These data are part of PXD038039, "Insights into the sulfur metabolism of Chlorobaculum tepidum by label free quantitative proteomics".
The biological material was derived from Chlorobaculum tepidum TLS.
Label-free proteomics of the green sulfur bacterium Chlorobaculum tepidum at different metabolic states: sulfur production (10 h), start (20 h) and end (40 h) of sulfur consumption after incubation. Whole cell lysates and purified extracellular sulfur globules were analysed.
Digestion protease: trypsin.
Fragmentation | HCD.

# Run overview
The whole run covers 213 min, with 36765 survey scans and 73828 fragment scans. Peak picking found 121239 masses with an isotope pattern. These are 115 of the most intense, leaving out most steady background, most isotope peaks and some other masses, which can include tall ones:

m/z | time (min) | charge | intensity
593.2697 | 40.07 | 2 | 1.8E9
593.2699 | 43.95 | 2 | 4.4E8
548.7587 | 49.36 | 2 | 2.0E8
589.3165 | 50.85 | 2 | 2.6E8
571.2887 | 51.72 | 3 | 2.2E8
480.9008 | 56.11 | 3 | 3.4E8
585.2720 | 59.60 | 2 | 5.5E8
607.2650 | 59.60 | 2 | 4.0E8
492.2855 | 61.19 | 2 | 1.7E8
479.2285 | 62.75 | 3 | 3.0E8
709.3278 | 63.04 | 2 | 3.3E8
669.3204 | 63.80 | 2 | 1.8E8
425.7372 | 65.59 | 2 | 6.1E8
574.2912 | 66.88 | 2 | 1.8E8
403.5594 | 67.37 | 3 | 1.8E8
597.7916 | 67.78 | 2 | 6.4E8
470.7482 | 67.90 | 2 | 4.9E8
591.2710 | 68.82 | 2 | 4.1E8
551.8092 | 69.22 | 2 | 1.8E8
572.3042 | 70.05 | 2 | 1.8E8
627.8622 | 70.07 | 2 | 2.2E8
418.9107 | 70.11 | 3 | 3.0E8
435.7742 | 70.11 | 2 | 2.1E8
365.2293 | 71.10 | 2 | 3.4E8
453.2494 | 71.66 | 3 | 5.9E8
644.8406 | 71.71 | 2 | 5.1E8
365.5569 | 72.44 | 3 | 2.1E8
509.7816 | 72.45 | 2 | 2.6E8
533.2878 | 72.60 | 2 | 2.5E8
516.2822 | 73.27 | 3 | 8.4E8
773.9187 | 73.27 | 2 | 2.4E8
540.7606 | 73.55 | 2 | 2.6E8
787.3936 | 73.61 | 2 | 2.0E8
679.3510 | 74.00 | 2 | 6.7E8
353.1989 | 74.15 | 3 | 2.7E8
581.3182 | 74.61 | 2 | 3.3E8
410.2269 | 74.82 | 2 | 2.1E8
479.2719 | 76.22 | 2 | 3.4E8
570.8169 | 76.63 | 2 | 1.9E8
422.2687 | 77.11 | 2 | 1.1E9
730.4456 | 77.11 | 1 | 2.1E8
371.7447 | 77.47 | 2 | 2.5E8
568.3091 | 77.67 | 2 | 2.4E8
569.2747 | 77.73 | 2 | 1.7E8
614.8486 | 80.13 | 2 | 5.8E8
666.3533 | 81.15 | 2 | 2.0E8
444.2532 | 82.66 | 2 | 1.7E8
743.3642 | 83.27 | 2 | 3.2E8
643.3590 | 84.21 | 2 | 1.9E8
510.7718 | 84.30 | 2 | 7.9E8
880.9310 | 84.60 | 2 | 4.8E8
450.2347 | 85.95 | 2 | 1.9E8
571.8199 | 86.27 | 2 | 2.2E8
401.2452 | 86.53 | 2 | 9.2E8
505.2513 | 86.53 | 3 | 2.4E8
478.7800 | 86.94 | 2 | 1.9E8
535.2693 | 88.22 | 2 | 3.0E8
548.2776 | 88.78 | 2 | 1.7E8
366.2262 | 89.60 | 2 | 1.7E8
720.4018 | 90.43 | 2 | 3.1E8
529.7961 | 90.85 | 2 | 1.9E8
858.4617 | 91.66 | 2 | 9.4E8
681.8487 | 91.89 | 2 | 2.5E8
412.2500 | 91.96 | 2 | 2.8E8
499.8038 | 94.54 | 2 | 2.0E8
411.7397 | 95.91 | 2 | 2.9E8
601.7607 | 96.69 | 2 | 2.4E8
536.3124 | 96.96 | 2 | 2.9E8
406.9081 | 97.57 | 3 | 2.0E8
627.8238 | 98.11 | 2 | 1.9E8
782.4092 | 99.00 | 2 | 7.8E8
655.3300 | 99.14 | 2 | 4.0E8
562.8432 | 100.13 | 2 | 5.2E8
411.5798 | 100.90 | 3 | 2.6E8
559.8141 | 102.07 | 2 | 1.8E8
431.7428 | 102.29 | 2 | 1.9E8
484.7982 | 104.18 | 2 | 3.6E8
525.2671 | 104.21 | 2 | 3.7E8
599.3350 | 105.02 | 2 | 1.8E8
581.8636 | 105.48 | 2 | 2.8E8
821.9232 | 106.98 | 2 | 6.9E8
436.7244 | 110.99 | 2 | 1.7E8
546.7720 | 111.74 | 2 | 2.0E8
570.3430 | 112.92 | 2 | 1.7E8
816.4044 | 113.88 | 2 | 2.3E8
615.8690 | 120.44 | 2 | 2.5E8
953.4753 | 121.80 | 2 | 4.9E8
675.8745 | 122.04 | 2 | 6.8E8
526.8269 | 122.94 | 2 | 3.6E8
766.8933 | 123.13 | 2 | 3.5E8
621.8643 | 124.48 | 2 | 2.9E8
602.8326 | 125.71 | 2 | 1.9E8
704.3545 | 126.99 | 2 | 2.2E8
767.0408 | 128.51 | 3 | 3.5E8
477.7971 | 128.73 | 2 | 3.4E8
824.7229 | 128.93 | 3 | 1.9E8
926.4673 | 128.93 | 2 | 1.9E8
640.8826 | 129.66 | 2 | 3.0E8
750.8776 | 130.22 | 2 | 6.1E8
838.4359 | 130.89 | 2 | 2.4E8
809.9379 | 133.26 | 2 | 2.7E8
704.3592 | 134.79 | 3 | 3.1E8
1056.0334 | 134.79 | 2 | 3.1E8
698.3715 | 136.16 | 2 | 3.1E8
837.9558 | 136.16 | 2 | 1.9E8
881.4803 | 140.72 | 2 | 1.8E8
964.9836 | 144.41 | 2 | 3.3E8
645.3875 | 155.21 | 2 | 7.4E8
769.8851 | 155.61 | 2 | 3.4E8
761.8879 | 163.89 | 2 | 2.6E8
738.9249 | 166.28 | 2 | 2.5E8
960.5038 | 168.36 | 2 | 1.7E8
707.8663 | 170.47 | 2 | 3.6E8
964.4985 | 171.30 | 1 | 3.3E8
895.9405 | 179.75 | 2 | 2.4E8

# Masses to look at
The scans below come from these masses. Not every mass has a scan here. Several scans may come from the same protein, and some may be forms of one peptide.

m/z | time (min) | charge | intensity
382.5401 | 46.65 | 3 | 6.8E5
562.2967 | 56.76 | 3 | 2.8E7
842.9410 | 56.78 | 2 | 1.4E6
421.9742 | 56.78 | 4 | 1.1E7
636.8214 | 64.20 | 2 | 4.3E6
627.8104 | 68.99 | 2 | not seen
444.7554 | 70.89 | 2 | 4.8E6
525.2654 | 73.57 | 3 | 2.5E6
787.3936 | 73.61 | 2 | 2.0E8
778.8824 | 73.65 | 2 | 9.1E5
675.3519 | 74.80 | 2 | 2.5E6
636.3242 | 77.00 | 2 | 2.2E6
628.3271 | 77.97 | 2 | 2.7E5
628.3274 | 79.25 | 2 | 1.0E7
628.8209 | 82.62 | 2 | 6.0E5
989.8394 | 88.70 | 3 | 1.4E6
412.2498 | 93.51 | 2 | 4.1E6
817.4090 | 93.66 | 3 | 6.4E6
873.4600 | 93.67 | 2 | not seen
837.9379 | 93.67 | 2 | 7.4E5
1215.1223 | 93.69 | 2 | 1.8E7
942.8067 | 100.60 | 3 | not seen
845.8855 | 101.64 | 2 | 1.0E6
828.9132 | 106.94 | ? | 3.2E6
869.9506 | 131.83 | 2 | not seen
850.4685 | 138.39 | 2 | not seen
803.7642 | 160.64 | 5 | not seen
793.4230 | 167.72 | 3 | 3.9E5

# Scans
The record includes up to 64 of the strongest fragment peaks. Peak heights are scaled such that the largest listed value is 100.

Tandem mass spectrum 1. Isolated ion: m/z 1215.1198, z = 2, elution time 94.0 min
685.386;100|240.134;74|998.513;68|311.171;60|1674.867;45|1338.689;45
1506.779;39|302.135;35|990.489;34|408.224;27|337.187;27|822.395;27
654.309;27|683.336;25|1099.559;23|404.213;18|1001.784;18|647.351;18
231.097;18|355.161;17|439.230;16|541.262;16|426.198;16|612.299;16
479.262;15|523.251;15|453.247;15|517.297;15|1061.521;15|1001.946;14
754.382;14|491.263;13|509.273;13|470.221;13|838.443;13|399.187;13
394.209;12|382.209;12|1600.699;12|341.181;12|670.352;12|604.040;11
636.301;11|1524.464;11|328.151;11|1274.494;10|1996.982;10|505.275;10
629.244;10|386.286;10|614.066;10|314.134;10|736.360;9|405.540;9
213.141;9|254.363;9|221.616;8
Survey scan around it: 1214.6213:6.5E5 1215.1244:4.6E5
Top hit: TEAAAPAAAPAPAPAATPTDPALAEGK with an M+1 precursor
Reliability: confident, 99%
From: Cytochrome c-555, membrane-bound (CT0073, Q8KG95)
Assignments:
- y4, 404.213
- y5, 517.297
- y7, 685.386
- y10, 998.513
- y11, 1099.559
- y14, 1338.689
- y16, 1506.779
- y18, 1674.867
- b2, 231.097
- b3, 302.135
- b6, 541.262
- b7, 612.299
- b8, 683.336
- b4-H2O, 355.161
- b5-H2O, 426.198
- b6-H2O, 523.251
- b9-H2O, 736.360
- int. AAP, 240.134
- int. AAAP, 311.171
- int. PTD, 314.134
- int. APAP, 337.187
- int. PAAT, 341.181
- int. PAAAP, 408.224
- int. PAAAPA, 479.262
- int. PAPAPA, 505.275
- int. PAPAAT, 509.273

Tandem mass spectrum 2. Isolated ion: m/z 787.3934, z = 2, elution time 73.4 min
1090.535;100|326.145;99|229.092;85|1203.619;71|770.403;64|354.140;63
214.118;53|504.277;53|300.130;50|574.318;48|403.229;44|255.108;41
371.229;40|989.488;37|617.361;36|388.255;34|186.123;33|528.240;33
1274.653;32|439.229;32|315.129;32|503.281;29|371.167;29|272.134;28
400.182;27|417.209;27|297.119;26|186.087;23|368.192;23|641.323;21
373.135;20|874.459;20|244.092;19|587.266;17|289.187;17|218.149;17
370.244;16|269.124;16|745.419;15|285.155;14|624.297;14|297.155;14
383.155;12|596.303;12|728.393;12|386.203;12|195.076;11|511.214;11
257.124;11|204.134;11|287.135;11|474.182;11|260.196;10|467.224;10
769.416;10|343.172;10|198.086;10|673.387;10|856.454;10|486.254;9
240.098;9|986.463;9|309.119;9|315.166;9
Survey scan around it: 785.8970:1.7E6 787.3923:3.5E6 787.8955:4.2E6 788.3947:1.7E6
Top hit: GGNAALTDEQLTNAAK
Reliability: confident, 99%
From: Cytochrome c-555, membrane-bound (CT0073, Q8KG95)
Assignments:
- y2, 218.149
- y3, 289.187
- y4, 403.229
- y5, 504.277
- y6, 617.361
- y7, 745.419
- y8, 874.459
- y9, 989.488
- y10, 1090.535
- y11, 1203.619
- y12, 1274.653
- b3, 229.092
- b4, 300.130
- b5, 371.167
- y4-NH3, 386.203
- y7-NH3, 728.393
- y8-H2O, 856.454
- b5-NH3, 354.140
- b6-NH3, 467.224
- a4, 272.134
- a5, 343.172
- int. NA, 186.087
- int. NAA, 257.124
- int. TNA-H2O, 269.124
- int. TNA, 287.135
- int. DEQ, 373.135
- int. TDEQ, 474.182

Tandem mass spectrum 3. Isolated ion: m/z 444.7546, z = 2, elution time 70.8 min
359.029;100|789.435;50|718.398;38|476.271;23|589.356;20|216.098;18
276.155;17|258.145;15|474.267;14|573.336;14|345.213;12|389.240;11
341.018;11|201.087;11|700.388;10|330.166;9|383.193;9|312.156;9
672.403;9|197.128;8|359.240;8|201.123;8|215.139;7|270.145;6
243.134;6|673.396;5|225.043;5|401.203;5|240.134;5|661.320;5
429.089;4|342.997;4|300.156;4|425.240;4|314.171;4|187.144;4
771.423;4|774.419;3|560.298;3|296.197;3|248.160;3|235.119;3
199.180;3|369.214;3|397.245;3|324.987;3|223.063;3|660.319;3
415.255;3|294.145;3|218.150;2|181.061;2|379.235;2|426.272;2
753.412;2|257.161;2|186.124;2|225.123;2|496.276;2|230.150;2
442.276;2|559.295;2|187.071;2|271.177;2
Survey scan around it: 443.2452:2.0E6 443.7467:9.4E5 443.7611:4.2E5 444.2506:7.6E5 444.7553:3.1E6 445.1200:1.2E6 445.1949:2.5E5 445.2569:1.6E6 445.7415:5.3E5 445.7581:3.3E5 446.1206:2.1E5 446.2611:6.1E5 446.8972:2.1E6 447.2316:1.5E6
Top hit: VAELSLEK
Reliability: confident, 99%
From: Ribosomal silencing factor RsfS (rsfS, Q8KG28)
Assignments:
- y2, 276.155
- y3, 389.240
- y4, 476.271
- y5, 589.356
- y6, 718.398
- y7, 789.435
- b3, 300.156
- y2-H2O, 258.145
- y6-H2O, 700.388
- y7-H2O, 771.423
- int. ELS-H2O, 312.156
- int. AEL, 314.171
- int. ELS, 330.166
- int. AELS, 401.203

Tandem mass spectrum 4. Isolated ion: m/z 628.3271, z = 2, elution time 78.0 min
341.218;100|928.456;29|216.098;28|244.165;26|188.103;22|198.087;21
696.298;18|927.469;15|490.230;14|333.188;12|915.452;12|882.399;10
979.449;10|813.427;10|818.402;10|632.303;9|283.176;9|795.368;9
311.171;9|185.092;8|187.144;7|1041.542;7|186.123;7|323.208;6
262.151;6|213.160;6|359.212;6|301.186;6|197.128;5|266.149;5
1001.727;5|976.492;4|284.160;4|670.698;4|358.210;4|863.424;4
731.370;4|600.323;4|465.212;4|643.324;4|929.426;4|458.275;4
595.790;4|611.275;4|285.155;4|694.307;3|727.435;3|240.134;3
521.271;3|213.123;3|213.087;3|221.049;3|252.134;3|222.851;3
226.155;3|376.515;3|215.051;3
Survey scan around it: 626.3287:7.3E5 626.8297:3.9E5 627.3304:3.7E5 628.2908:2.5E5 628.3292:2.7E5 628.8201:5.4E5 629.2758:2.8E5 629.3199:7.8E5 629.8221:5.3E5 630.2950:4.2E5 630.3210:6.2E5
Top hit: NTINGLNGMPPK
Reliability: confident, 99%
From: Cytochrome c-555, membrane-bound (CT0073, Q8KG95)
Assignments:
- y2, 244.165
- y3, 341.218
- y6, 643.324
- y8, 813.427
- y9, 927.469
- b2, 216.098
- y2-H2O, 226.155
- y3-H2O, 323.208
- b2-H2O, 198.087
- b3-H2O, 311.171
- a2, 188.103
- a3, 301.186
- int. ING, 285.155
Likely co-fragmented peptide: AGFPSVSAM[Oxidation]ESR, charge 2, m/z 627.79; its peaks: y2 262.151, y6 696.298, y7 795.368, y8 882.399, y9 979.449

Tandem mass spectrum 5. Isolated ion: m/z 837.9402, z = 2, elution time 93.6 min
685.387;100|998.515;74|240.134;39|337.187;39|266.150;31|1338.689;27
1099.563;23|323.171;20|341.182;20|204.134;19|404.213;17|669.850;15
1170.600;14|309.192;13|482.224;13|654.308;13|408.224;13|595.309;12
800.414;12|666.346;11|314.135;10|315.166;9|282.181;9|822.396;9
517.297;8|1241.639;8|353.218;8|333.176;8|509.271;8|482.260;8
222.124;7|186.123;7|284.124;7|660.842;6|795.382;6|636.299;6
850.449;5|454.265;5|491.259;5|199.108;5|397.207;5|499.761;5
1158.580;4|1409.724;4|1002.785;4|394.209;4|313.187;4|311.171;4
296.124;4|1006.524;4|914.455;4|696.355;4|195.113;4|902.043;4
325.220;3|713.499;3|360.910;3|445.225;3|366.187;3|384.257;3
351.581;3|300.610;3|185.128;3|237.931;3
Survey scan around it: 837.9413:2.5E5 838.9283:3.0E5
Top hit: PAPAPAATPTDPALAEGK
Reliability: confident, 98%
From: Cytochrome c-555, membrane-bound (CT0073, Q8KG95)
Assignments:
- y2, 204.134
- y3, 333.176
- y4, 404.213
- y5, 517.297
- y7, 685.387
- y8, 800.414
- y10, 998.515
- y10++, 499.761
- y11, 1099.563
- y12, 1170.600
- y13, 1241.639
- y14, 1338.689
- y14++, 669.850
- y15, 1409.724
- b3, 266.150
- b4, 337.187
- b13, 1158.580
- y2-H2O, 186.123
- y3-H2O, 315.166
- y14-H2O++, 660.842
- y15-H2O++, 696.355
- a4, 309.192
- int. AL, 185.128
- int. TP, 199.108
- int. APA, 240.134
- int. PAL, 282.181
- int. DPA, 284.124
- int. PTD-H2O, 296.124
- int. APAA, 311.171
- int. PTD, 314.135
- int. PAAT, 341.182
- int. PALA, 353.218
- int. DPAL, 397.207
- int. PAPAA, 408.224
- int. PTDPA, 482.224
- int. PALAE, 482.260
- int. PAPAAT, 509.271
- int. PTDPAL, 595.309

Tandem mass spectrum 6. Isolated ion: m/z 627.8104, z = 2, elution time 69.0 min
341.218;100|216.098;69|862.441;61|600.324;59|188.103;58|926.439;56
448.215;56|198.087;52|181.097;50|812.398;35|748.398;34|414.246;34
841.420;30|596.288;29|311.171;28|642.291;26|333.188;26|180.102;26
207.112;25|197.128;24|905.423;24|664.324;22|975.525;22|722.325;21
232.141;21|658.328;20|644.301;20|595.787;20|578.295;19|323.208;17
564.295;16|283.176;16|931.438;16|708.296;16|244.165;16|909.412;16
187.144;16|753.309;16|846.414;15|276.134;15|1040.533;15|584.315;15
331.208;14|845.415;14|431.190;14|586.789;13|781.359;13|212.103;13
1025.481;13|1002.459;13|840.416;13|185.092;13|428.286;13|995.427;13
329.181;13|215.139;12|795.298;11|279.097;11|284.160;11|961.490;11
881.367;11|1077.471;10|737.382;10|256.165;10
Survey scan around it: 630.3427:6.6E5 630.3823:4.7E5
Compared with scan 4, this peptide measures about 1.03 Da lighter. Shared peaks include that scan's b2, y2 and y3. Moved by the same mass: that scan's y6 to 642.291, y8 to 812.398, y9 to 926.439.
Top hit: NTINGLN[Ammonia-loss]GM[Oxidation]PPK
Reliability: likely, 70%
From: Cytochrome c-555, membrane-bound (CT0073, Q8KG95), if the peptide is right
Assignments:
- y2, 244.165
- y3, 341.218
- y6, 642.291
- y8, 812.398
- y9, 926.439
- b2, 216.098
- b3, 329.181
- y3-H2O, 323.208
- y6-CH4SO, 578.295
- y8-CH4SO, 748.398
- y9-CH4SO, 862.441
- y9-NH3, 909.412
- y10-CH4SO, 975.525
- b2-H2O, 198.087
- b3-H2O, 311.171
- a2, 188.103

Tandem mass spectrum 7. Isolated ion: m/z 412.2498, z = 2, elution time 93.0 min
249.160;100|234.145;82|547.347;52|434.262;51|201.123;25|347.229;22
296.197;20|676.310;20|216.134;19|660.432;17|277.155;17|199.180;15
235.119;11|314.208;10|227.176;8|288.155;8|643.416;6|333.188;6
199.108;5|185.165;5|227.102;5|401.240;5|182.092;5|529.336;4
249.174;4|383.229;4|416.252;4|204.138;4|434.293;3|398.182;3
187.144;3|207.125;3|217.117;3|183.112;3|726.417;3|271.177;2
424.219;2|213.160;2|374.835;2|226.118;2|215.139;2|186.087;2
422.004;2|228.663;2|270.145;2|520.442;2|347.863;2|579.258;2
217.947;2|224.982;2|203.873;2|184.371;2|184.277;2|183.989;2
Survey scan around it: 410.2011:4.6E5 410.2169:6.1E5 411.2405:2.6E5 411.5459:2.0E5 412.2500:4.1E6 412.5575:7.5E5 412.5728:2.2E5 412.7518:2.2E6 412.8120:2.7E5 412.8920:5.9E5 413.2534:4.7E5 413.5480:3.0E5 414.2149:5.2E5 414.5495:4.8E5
Top hit: YLISISK
Reliability: confident, 99%
From: Cytochrome c-555, membrane-bound (CT0073, Q8KG95)
Assignments:
- y2, 234.145
- y3, 347.229
- y4, 434.262
- y5, 547.347
- y6, 660.432
- b2, 277.155
- y2-H2O, 216.134
- y2-NH3, 217.117
- y4-H2O, 416.252
- y5-H2O, 529.336
- a2, 249.160
- int. IS-H2O, 183.112
- int. LI-CO, 199.180
- int. IS, 201.123
- int. LI, 227.176
- int. SIS-H2O, 270.145
- int. SIS, 288.155
- int. LIS-H2O, 296.197
- int. LIS, 314.208
- int. ISIS, 401.240

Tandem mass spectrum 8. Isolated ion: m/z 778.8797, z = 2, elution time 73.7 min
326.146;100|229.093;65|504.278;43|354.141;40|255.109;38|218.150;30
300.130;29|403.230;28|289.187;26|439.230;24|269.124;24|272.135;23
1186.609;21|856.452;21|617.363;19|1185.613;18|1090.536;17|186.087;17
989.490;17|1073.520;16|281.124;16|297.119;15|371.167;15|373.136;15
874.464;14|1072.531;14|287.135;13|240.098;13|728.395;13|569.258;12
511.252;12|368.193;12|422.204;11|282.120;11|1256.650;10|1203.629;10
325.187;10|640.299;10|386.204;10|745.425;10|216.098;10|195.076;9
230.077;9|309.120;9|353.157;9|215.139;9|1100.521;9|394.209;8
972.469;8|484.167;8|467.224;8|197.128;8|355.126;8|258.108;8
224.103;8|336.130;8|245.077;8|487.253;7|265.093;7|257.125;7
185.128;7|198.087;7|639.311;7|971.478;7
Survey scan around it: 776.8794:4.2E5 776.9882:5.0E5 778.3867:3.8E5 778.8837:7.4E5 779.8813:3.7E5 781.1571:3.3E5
Top hit: no confident match

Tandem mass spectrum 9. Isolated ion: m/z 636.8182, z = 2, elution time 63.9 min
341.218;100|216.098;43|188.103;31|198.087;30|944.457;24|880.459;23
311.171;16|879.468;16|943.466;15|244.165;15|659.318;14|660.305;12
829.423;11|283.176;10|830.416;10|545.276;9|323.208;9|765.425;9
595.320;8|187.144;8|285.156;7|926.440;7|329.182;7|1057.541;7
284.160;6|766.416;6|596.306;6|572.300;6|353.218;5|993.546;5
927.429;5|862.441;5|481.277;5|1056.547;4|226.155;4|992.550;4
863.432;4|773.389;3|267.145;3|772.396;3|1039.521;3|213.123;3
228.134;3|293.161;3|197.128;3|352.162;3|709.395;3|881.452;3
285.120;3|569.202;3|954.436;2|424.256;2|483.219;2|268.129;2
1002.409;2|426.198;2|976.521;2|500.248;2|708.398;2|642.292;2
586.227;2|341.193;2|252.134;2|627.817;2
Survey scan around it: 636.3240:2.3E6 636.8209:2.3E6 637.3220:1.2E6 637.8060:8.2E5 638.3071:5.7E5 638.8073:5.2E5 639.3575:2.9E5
Compared with scan 4, this peptide measures about 16.98 Da heavier. The peaks in common include that scan's b2, y2 and y3. Moved by the same mass: scan 4's y6 to 660.305, y8 to 830.416, y9 to 944.457.
Top hit: NTINGLN[Deamidated]GM[Oxidation]PPK
Reliability: confident, 98%
From: Cytochrome c-555, membrane-bound (CT0073, Q8KG95)
Assignments:
- y2, 244.165
- y3, 341.218
- y5, 545.276
- y6, 660.305
- y7, 773.389
- y8, 830.416
- y9, 944.457
- y10, 1057.541
- b2, 216.098
- b3, 329.182
- b5, 500.248
- y2-H2O, 226.155
- y3-H2O, 323.208
- y4-CH4SO, 424.256
- y5-CH4SO, 481.277
- y7-CH4SO, 709.395
- y8-CH4SO, 766.416
- y9-CH4SO, 880.459
- y9-NH3, 927.429
- y10-CH4SO, 993.546
- b2-H2O, 198.087
- b3-H2O, 311.171
- b4-NH3, 426.198
- b5-NH3, 483.219
- b6-H2O, 595.320
- b6-NH3, 596.306
- a2, 188.103
- precursor-H2O++, 627.817
- int. IN, 228.134
- int. ING, 285.156

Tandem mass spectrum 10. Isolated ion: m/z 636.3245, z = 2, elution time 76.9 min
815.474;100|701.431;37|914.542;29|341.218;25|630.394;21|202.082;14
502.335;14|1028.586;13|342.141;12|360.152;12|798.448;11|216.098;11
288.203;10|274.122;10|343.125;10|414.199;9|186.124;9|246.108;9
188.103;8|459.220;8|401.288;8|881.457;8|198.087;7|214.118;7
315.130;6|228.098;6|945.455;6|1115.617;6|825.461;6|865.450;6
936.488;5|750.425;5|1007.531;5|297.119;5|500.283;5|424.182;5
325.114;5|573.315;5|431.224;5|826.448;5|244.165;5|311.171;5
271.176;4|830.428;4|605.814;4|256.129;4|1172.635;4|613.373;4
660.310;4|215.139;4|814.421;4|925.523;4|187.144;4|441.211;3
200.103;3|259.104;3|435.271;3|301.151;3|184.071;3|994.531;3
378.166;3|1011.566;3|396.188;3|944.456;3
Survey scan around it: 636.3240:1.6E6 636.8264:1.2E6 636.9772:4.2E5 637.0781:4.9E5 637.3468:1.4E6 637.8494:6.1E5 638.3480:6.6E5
Against scan 9, this peptide measures about 0.99 Da lighter. The peaks in common include scan 9's b2, y2 and y3.
Top hit: NTINGLNGM[Oxidation]PPK
Reliability: probable, 90%
From: Cytochrome c-555, membrane-bound (CT0073, Q8KG95)
Assignments:
- y2, 244.165
- y3, 341.218
- b2, 216.098
- b2-H2O, 198.087
- b3-H2O, 311.171
- a2, 188.103

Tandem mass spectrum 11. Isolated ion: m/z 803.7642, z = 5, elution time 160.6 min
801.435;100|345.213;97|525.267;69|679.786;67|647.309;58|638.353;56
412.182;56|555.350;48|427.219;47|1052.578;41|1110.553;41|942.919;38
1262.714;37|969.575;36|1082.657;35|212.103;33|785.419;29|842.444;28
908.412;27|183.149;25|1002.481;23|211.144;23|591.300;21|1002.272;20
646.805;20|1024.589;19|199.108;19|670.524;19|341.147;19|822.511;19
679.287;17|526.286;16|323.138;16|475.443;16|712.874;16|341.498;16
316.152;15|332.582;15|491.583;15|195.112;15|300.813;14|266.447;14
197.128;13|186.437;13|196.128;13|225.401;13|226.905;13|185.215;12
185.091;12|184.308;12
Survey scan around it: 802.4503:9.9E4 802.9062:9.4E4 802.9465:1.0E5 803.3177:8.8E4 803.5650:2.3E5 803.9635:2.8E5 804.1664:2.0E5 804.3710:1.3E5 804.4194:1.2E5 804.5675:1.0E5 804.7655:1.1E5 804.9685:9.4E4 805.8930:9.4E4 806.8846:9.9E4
Top hit: none found

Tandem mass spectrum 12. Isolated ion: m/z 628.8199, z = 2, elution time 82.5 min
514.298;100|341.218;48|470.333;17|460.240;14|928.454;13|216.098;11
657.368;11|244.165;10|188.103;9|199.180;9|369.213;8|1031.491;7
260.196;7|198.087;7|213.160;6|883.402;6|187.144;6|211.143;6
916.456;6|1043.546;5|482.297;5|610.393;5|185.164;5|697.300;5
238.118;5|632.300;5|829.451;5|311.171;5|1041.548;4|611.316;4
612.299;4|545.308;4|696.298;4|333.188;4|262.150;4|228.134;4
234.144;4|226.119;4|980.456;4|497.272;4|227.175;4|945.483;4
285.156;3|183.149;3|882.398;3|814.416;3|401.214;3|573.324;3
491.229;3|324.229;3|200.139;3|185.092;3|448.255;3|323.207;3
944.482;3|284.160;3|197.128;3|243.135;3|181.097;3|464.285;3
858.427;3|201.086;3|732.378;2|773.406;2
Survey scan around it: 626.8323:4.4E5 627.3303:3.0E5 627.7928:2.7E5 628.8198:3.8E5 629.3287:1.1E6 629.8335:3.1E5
Relative to scan 4, the neutral mass is about 0.99 Da heavier. Recurring here: scan 4's b2, y2 and y3. Moved by the same mass: scan 4's y8 to 814.416, y9 to 928.454.
Top hit: NTINGLN[Deamidated]GMPPK
Reliability: possible, 60%
Competing matches: NTIN[Deamidated]GLNGMPPK (unlikely, 5%)
From: Cytochrome c-555, membrane-bound (CT0073, Q8KG95), if the peptide is right
Assignments, taking the likeliest candidate:
- y2, 244.165
- y3, 341.218
- y8, 814.416
- y9, 928.454
- y10, 1041.548
- b2, 216.098
- y3-H2O, 323.207
- b2-H2O, 198.087
- b3-H2O, 311.171
- a2, 188.103
- int. ING, 285.156

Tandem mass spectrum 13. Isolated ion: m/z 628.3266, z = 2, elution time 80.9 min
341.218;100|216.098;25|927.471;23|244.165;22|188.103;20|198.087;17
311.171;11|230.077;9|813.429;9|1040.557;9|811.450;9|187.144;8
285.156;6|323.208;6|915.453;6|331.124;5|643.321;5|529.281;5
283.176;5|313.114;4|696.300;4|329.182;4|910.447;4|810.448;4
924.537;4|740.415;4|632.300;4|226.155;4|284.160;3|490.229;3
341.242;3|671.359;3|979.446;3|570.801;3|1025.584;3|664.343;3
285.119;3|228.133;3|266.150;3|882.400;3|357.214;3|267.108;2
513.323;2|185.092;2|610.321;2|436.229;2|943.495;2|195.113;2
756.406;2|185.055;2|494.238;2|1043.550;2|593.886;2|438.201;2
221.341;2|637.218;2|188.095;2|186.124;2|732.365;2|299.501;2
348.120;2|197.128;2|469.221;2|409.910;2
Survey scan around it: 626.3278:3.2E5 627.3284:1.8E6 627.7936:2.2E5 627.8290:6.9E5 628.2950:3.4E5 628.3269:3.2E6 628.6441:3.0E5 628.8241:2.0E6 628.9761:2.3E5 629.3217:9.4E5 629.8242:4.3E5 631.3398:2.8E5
Same precursor as scan 4, but 3 min later. Recurring here: that scan's b2, y2, y3, y6, y8 and y9.
Top hit: NTINGLNGMPPK
Reliability: confident, 99%
From: Cytochrome c-555, membrane-bound (CT0073, Q8KG95)
Assignments:
- y2, 244.165
- y3, 341.218
- y5, 529.281
- y6, 643.321
- y7, 756.406
- y8, 813.429
- y9, 927.471
- y10, 1040.557
- b2, 216.098
- b3, 329.182
- y2-H2O, 226.155
- y3-H2O, 323.208
- y9-NH3, 910.447
- b2-H2O, 198.087
- b3-H2O, 311.171
- a2, 188.103
- int. PP, 195.113
- int. IN, 228.133
- int. ING, 285.156

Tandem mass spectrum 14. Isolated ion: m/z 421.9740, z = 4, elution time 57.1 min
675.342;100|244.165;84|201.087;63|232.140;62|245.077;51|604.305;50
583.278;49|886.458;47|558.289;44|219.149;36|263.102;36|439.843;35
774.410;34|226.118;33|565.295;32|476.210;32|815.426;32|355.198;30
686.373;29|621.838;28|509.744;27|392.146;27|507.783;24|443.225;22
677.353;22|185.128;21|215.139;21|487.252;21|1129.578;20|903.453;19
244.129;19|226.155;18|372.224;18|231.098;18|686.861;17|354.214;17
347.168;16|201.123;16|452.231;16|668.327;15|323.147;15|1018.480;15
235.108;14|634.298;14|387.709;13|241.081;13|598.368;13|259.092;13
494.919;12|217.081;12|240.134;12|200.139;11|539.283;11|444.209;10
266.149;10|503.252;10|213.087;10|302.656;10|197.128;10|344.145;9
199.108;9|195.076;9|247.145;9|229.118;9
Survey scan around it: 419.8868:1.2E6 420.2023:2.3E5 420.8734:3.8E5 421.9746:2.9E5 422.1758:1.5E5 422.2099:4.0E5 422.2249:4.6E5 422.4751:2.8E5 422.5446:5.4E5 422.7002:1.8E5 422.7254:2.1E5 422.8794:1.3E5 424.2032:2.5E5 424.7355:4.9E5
Top hit: LAEEIDKAEKADQPK
Reliability: confident, 99%
From: Cytochrome c-555, membrane-bound (CT0073, Q8KG95)
Assignments:
- y2, 244.165
- y3, 372.224
- y4, 487.252
- y4++, 244.129
- y5, 558.289
- y7, 815.426
- y8, 886.458
- y9++, 507.783
- y10, 1129.578
- y10++, 565.295
- y11++, 621.838
- b2, 185.128
- y2-H2O, 226.155
- y3-H2O, 354.214
- y3-NH3, 355.198
- y12-H2O++, 677.353
- int. KADQ, 443.225
- int. DKAE, 444.209

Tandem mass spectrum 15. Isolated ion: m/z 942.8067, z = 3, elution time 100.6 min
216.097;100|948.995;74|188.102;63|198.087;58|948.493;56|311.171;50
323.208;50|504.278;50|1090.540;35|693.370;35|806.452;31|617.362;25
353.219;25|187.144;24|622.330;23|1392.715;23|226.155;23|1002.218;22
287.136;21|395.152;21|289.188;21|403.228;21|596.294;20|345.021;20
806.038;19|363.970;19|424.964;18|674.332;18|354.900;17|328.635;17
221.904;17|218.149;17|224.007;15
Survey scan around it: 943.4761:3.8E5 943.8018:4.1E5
Compared with scan 2, this peptide measures about 1252.63 Da heavier. The peaks in common include scan 2's y2, y3, y4, y5, y6 and y10.
Top hit: NTINGLNGM[Oxidation]PPKGGNAALTDEQLTNAAK
Reliability: probable, 90%
From: Cytochrome c-555, membrane-bound (CT0073, Q8KG95)
Assignments:
- y2, 218.149
- y3, 289.188
- y4, 403.228
- y5, 504.278
- y6, 617.362
- y10, 1090.540
- y19++, 948.493
- b2, 216.097
- b2-H2O, 198.087
- b3-H2O, 311.171
- b6-NH3, 596.294
- a2, 188.102
- int. PK, 226.155
- int. TNA, 287.136
- int. PPK, 323.208
- y19++ iso1, 948.995

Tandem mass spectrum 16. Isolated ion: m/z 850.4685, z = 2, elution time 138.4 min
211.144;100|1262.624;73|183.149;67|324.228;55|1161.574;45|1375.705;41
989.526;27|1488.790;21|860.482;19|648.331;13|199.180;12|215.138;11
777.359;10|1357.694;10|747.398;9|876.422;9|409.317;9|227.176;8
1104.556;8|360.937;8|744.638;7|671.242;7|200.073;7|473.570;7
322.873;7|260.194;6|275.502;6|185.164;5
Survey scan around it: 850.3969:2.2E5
Top hit: none found

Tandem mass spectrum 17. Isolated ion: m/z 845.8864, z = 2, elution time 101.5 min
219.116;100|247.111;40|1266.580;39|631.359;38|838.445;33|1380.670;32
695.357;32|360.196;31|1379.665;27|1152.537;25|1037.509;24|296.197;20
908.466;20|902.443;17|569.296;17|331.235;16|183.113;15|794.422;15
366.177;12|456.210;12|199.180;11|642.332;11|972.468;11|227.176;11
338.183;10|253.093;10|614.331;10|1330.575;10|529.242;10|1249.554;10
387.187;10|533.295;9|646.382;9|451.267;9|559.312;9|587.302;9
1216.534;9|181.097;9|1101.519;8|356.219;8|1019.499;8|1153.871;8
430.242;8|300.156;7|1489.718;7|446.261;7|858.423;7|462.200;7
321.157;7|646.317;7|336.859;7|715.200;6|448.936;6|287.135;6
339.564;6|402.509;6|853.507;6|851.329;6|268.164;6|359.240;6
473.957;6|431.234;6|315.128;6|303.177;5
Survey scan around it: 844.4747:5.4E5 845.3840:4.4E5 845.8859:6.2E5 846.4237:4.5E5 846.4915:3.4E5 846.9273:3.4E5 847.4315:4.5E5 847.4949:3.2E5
Top hit: unassigned

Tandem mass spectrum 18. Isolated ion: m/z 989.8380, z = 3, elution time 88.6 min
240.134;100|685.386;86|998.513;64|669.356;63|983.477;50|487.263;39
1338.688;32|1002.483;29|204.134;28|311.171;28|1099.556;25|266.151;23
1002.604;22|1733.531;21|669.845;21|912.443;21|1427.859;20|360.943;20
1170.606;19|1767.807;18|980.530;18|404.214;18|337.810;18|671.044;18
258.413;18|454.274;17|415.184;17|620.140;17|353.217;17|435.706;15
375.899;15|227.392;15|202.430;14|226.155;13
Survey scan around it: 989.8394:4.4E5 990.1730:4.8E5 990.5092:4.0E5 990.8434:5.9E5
Compared with scan 5, the neutral mass is about 1292.63 Da heavier. Shared peaks include scan 5's y2, y4, y7, y10, y11, y12, y14 and y14++.
Top hit: ADQPKTEAAAPAAAPAPAPAATPTDPALAEGK
Reliability: probable, 90%
From: Cytochrome c-555, membrane-bound (CT0073, Q8KG95)
Assignments:
- y2, 204.134
- y4, 404.214
- y7, 685.386
- y10, 998.513
- y11, 1099.556
- y12, 1170.606
- y14, 1338.688
- y14++, 669.845
- b9, 912.443
- b10, 983.477
- int. AAP, 240.134
- int. PAP, 266.151
- int. AAAP, 311.171
- int. PALA, 353.217
- int. TPTD, 415.184

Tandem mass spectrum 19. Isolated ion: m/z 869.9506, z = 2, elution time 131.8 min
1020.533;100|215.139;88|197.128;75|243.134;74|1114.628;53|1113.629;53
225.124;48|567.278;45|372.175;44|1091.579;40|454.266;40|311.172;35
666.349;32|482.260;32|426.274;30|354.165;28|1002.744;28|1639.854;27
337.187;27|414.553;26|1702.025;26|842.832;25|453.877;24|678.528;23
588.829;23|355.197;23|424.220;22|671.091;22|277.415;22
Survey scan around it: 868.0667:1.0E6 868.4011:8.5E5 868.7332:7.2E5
Top hit: EIELYAPGSIVYAEGK
Reliability: probable, 90%
From: UDP-N-acetyl glucosamine 2-epimerase (CT1154, Q8KDA0)
Assignments:
- y5, 567.278
- y6, 666.349
- y10, 1020.533
- y11, 1091.579
- b2, 243.134
- b3, 372.175
- b2-H2O, 225.124
- b3-H2O, 354.165
- a2, 215.139
- int. PGSI, 355.197
- int. PGSIV, 454.266

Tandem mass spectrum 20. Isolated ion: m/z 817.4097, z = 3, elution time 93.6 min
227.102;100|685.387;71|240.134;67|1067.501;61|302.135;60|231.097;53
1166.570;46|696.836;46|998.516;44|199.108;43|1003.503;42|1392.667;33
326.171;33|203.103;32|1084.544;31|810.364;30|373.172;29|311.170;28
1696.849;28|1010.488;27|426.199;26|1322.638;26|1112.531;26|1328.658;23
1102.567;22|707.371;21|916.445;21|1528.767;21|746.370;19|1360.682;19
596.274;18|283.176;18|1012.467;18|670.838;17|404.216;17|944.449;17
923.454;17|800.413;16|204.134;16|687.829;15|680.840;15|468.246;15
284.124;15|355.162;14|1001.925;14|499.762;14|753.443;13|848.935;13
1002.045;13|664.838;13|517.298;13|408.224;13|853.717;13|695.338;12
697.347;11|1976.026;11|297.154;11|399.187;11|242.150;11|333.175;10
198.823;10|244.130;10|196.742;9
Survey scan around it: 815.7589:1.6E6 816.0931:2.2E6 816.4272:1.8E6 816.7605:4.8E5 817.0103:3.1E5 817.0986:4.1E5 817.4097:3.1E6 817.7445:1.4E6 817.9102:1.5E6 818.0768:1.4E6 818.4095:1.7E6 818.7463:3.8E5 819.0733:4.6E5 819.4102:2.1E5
Against scan 18, this peptide measures about 517.28 Da lighter. The peaks in common include that scan's y2, y4 and y7.
Top hit: TEAAAPAAAPAPAPAATPTDPALAEGK and a sodium ion in place of a proton (+21.982 Da), position not fixed by the fragments
Reliability: probable, 90%
From: Cytochrome c-555, membrane-bound (CT0073, Q8KG95)
Assignments:
- y2, 204.134
- y3, 333.175
- y4, 404.216
- y5, 517.298
- y7, 685.387
- y9, 923.454
- y14, 1360.682
- y14++, 680.840
- y16, 1528.767
- y17++, 800.413
- y18, 1696.849
- y18++, 848.935
- b2, 231.097
- b3, 302.135
- b4, 373.172
- y26-NH3++, 1166.570
- b3-H2O, 284.124
- b4-H2O, 355.162
- b5-H2O, 426.199
- a2, 203.103
- int. AAP, 240.134
- int. AAT, 244.130
- int. AAAP, 311.170
- int. PAAAP, 408.224

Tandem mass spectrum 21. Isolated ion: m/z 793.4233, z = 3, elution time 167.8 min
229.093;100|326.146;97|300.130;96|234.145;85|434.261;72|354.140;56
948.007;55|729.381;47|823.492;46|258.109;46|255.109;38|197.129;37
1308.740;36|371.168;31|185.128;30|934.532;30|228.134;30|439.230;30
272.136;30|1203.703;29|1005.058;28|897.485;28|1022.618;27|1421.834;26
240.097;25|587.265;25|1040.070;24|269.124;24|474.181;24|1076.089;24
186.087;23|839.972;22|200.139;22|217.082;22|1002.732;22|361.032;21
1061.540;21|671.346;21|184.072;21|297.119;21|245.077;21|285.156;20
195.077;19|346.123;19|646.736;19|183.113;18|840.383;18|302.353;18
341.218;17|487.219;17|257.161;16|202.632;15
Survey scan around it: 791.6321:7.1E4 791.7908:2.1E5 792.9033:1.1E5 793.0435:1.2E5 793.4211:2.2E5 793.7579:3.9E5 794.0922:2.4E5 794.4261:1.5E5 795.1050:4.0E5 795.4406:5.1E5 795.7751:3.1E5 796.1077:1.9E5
Relative to scan 2, this peptide measures about 804.48 Da heavier. The peaks in common include that scan's b3, b4 and b5. Moved by the same mass: that scan's y2 to 1022.618 (y9 here), y5 to 1308.740 (y12 here), y6 to 1421.834 (y13 here).
Top hit: GGNAALTDEQLTNAAKYLISISK
Reliability: confident, 99%
From: Cytochrome c-555, membrane-bound (CT0073, Q8KG95)
Assignments:
- y2, 234.145
- y4, 434.261
- y7, 823.492
- y9, 1022.618
- y12, 1308.740
- y13, 1421.834
- y15++, 839.972
- y16++, 897.485
- y17++, 948.007
- y19++, 1040.070
- b3, 229.093
- b4, 300.130
- b5, 371.168
- b5-NH3, 354.140
- a4, 272.136
- int. AL, 185.128
- int. NA, 186.087
- int. AK, 200.139
- int. TD, 217.082
- int. EQ-H2O, 240.097
- int. DE, 245.077
- int. EQ, 258.109
- int. TDE, 346.123
- int. TDEQ, 474.181

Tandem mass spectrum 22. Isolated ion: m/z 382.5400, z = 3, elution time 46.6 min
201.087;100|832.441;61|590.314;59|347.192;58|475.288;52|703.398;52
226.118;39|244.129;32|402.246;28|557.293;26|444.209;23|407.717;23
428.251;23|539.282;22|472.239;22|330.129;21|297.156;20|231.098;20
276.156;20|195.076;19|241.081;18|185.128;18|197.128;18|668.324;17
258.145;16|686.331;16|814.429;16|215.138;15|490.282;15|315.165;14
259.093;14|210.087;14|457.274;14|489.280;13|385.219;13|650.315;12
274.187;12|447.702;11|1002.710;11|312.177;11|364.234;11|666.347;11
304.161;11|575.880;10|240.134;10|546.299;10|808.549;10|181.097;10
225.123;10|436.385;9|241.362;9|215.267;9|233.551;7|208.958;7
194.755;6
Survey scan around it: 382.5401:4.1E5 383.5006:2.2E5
Compared with scan 14, this peptide measures about 539.27 Da lighter. Recurring here: scan 14's b2. Moved by the same mass: that scan's y7 to 276.156 (y2 here), y8 to 347.192 (y3 here), y10 to 590.314 (y5 here).
Top hit: LAEEIDKAEK
Reliability: confident, 99%
From: Cytochrome c-555, membrane-bound (CT0073, Q8KG95)
Assignments:
- y2, 276.156
- y3, 347.192
- y4, 475.288
- y5, 590.314
- y6, 703.398
- y7, 832.441
- b2, 185.128
- y2-H2O, 258.145
- y4-H2O, 457.274
- y7-H2O, 814.429
- y7-H2O++, 407.717
- y8-H2O++, 472.239
- int. DKA, 315.165
- int. AEE, 330.129
- int. IDKA, 428.251
- int. DKAE, 444.209

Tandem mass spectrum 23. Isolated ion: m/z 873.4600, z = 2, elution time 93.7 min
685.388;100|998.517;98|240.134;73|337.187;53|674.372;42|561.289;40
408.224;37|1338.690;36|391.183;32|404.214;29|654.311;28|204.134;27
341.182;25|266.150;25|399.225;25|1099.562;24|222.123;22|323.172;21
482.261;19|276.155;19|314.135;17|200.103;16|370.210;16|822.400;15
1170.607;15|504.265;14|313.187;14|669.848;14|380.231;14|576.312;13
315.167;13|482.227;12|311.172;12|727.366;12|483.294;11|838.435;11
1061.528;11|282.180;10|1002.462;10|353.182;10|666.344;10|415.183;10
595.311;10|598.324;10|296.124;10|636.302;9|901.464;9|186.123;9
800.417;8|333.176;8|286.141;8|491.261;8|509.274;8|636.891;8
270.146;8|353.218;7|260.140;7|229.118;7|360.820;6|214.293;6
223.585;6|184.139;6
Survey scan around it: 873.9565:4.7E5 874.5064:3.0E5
Against scan 5, this peptide measures about 71.04 Da heavier. Recurring here: that scan's y4, y7, y8, y10, y11, y12, y14 and y14++. Shifted by that mass: scan 5's b3 to 337.187 (b4 here), b4 to 408.224 (b5 here).
Top hit: APAPAPAATPTDPALAEGK
Reliability: confident, 99%
From: Cytochrome c-555, membrane-bound (CT0073, Q8KG95)
Assignments:
- y2, 204.134
- y3, 333.176
- y4, 404.214
- y7, 685.388
- y8, 800.417
- y9, 901.464
- y10, 998.517
- y11, 1099.562
- y12, 1170.607
- y14, 1338.690
- y14++, 669.848
- b3, 240.134
- b4, 337.187
- b5, 408.224
- b7, 576.312
- b12, 1061.528
- y2-H2O, 186.123
- y3-H2O, 315.167
- b3-H2O, 222.123
- a5, 380.231
- int. PAP, 266.150
- int. ATP, 270.146
- int. PAL, 282.180
- int. PTD-H2O, 296.124
- int. APAA, 311.172
- int. PTD, 314.135
- int. PAAT, 341.182
- int. PALA, 353.218
- int. TPTD, 415.183
- int. PTDPA, 482.227
- int. PALAE, 482.261
- int. PAPAAT, 509.274
- int. PTDPAL, 595.311

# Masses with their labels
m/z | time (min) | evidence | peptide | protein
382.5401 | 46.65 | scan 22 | LAEEIDKAEK | Cytochrome c-555, membrane-bound (Q8KG95)
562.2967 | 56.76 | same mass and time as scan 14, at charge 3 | LAEEIDKAEKADQPK | Cytochrome c-555, membrane-bound (Q8KG95)
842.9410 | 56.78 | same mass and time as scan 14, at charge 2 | LAEEIDKAEKADQPK | Cytochrome c-555, membrane-bound (Q8KG95)
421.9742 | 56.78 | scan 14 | LAEEIDKAEKADQPK | Cytochrome c-555, membrane-bound (Q8KG95)
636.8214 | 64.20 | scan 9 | NTINGLN[Deamidated]GM[Oxidation]PPK | Cytochrome c-555, membrane-bound (Q8KG95)
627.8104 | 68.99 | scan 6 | NTINGLN[Ammonia-loss]GM[Oxidation]PPK (uncertain) | Cytochrome c-555, membrane-bound (Q8KG95), if the peptide is right
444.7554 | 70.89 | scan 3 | VAELSLEK | rsfS
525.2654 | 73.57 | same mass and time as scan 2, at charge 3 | GGNAALTDEQLTNAAK | Cytochrome c-555, membrane-bound (Q8KG95)
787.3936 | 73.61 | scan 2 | GGNAALTDEQLTNAAK | Cytochrome c-555, membrane-bound (Q8KG95)
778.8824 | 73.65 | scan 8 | unknown | -
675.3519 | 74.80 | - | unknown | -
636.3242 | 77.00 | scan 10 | NTINGLNGM[Oxidation]PPK | Cytochrome c-555, membrane-bound (Q8KG95)
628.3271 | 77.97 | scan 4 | NTINGLNGMPPK | Cytochrome c-555, membrane-bound (Q8KG95)
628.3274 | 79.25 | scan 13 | NTINGLNGMPPK | Cytochrome c-555, membrane-bound (Q8KG95)
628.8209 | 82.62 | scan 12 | NTINGLN[Deamidated]GMPPK (uncertain) | Cytochrome c-555, membrane-bound (Q8KG95), if the peptide is right
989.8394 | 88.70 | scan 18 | ADQPKTEAAAPAAAPAPAPAATPTDPALAEGK | Cytochrome c-555, membrane-bound (Q8KG95)
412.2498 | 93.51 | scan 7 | YLISISK | Cytochrome c-555, membrane-bound (Q8KG95)
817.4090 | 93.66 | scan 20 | TEAAAPAAAPAPAPAATPTDPALAEGK and a sodium ion in place of a proton (+21.982 Da), position not fixed by the fragments | Cytochrome c-555, membrane-bound (Q8KG95)
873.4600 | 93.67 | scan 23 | APAPAPAATPTDPALAEGK | Cytochrome c-555, membrane-bound (Q8KG95)
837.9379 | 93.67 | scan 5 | PAPAPAATPTDPALAEGK | Cytochrome c-555, membrane-bound (Q8KG95)
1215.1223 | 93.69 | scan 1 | TEAAAPAAAPAPAPAATPTDPALAEGK with an M+1 precursor | Cytochrome c-555, membrane-bound (Q8KG95)
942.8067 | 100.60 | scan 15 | NTINGLNGM[Oxidation]PPKGGNAALTDEQLTNAAK | Cytochrome c-555, membrane-bound (Q8KG95)
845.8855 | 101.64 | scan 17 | unknown | -
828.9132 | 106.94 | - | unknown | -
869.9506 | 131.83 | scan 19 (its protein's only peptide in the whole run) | EIELYAPGSIVYAEGK | UDP-N-acetyl glucosamine 2-epimerase (Q8KDA0) (rests on one peptide)
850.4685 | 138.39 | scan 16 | unknown | -
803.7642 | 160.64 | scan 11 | unknown | -
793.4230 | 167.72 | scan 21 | GGNAALTDEQLTNAAKYLISISK | Cytochrome c-555, membrane-bound (Q8KG95)

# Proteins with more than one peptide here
- Scans 1, 2, 4, 5, 7, 9, 10, 13, 14, 15, 18, 20, 21, 22 and 23: 11 peptides of Cytochrome c-555, membrane-bound (CT0073, Q8KG95). These scans cover residues 27-68 and 109-143 of its 143 residues. Scans 6 and 12 may belong here too.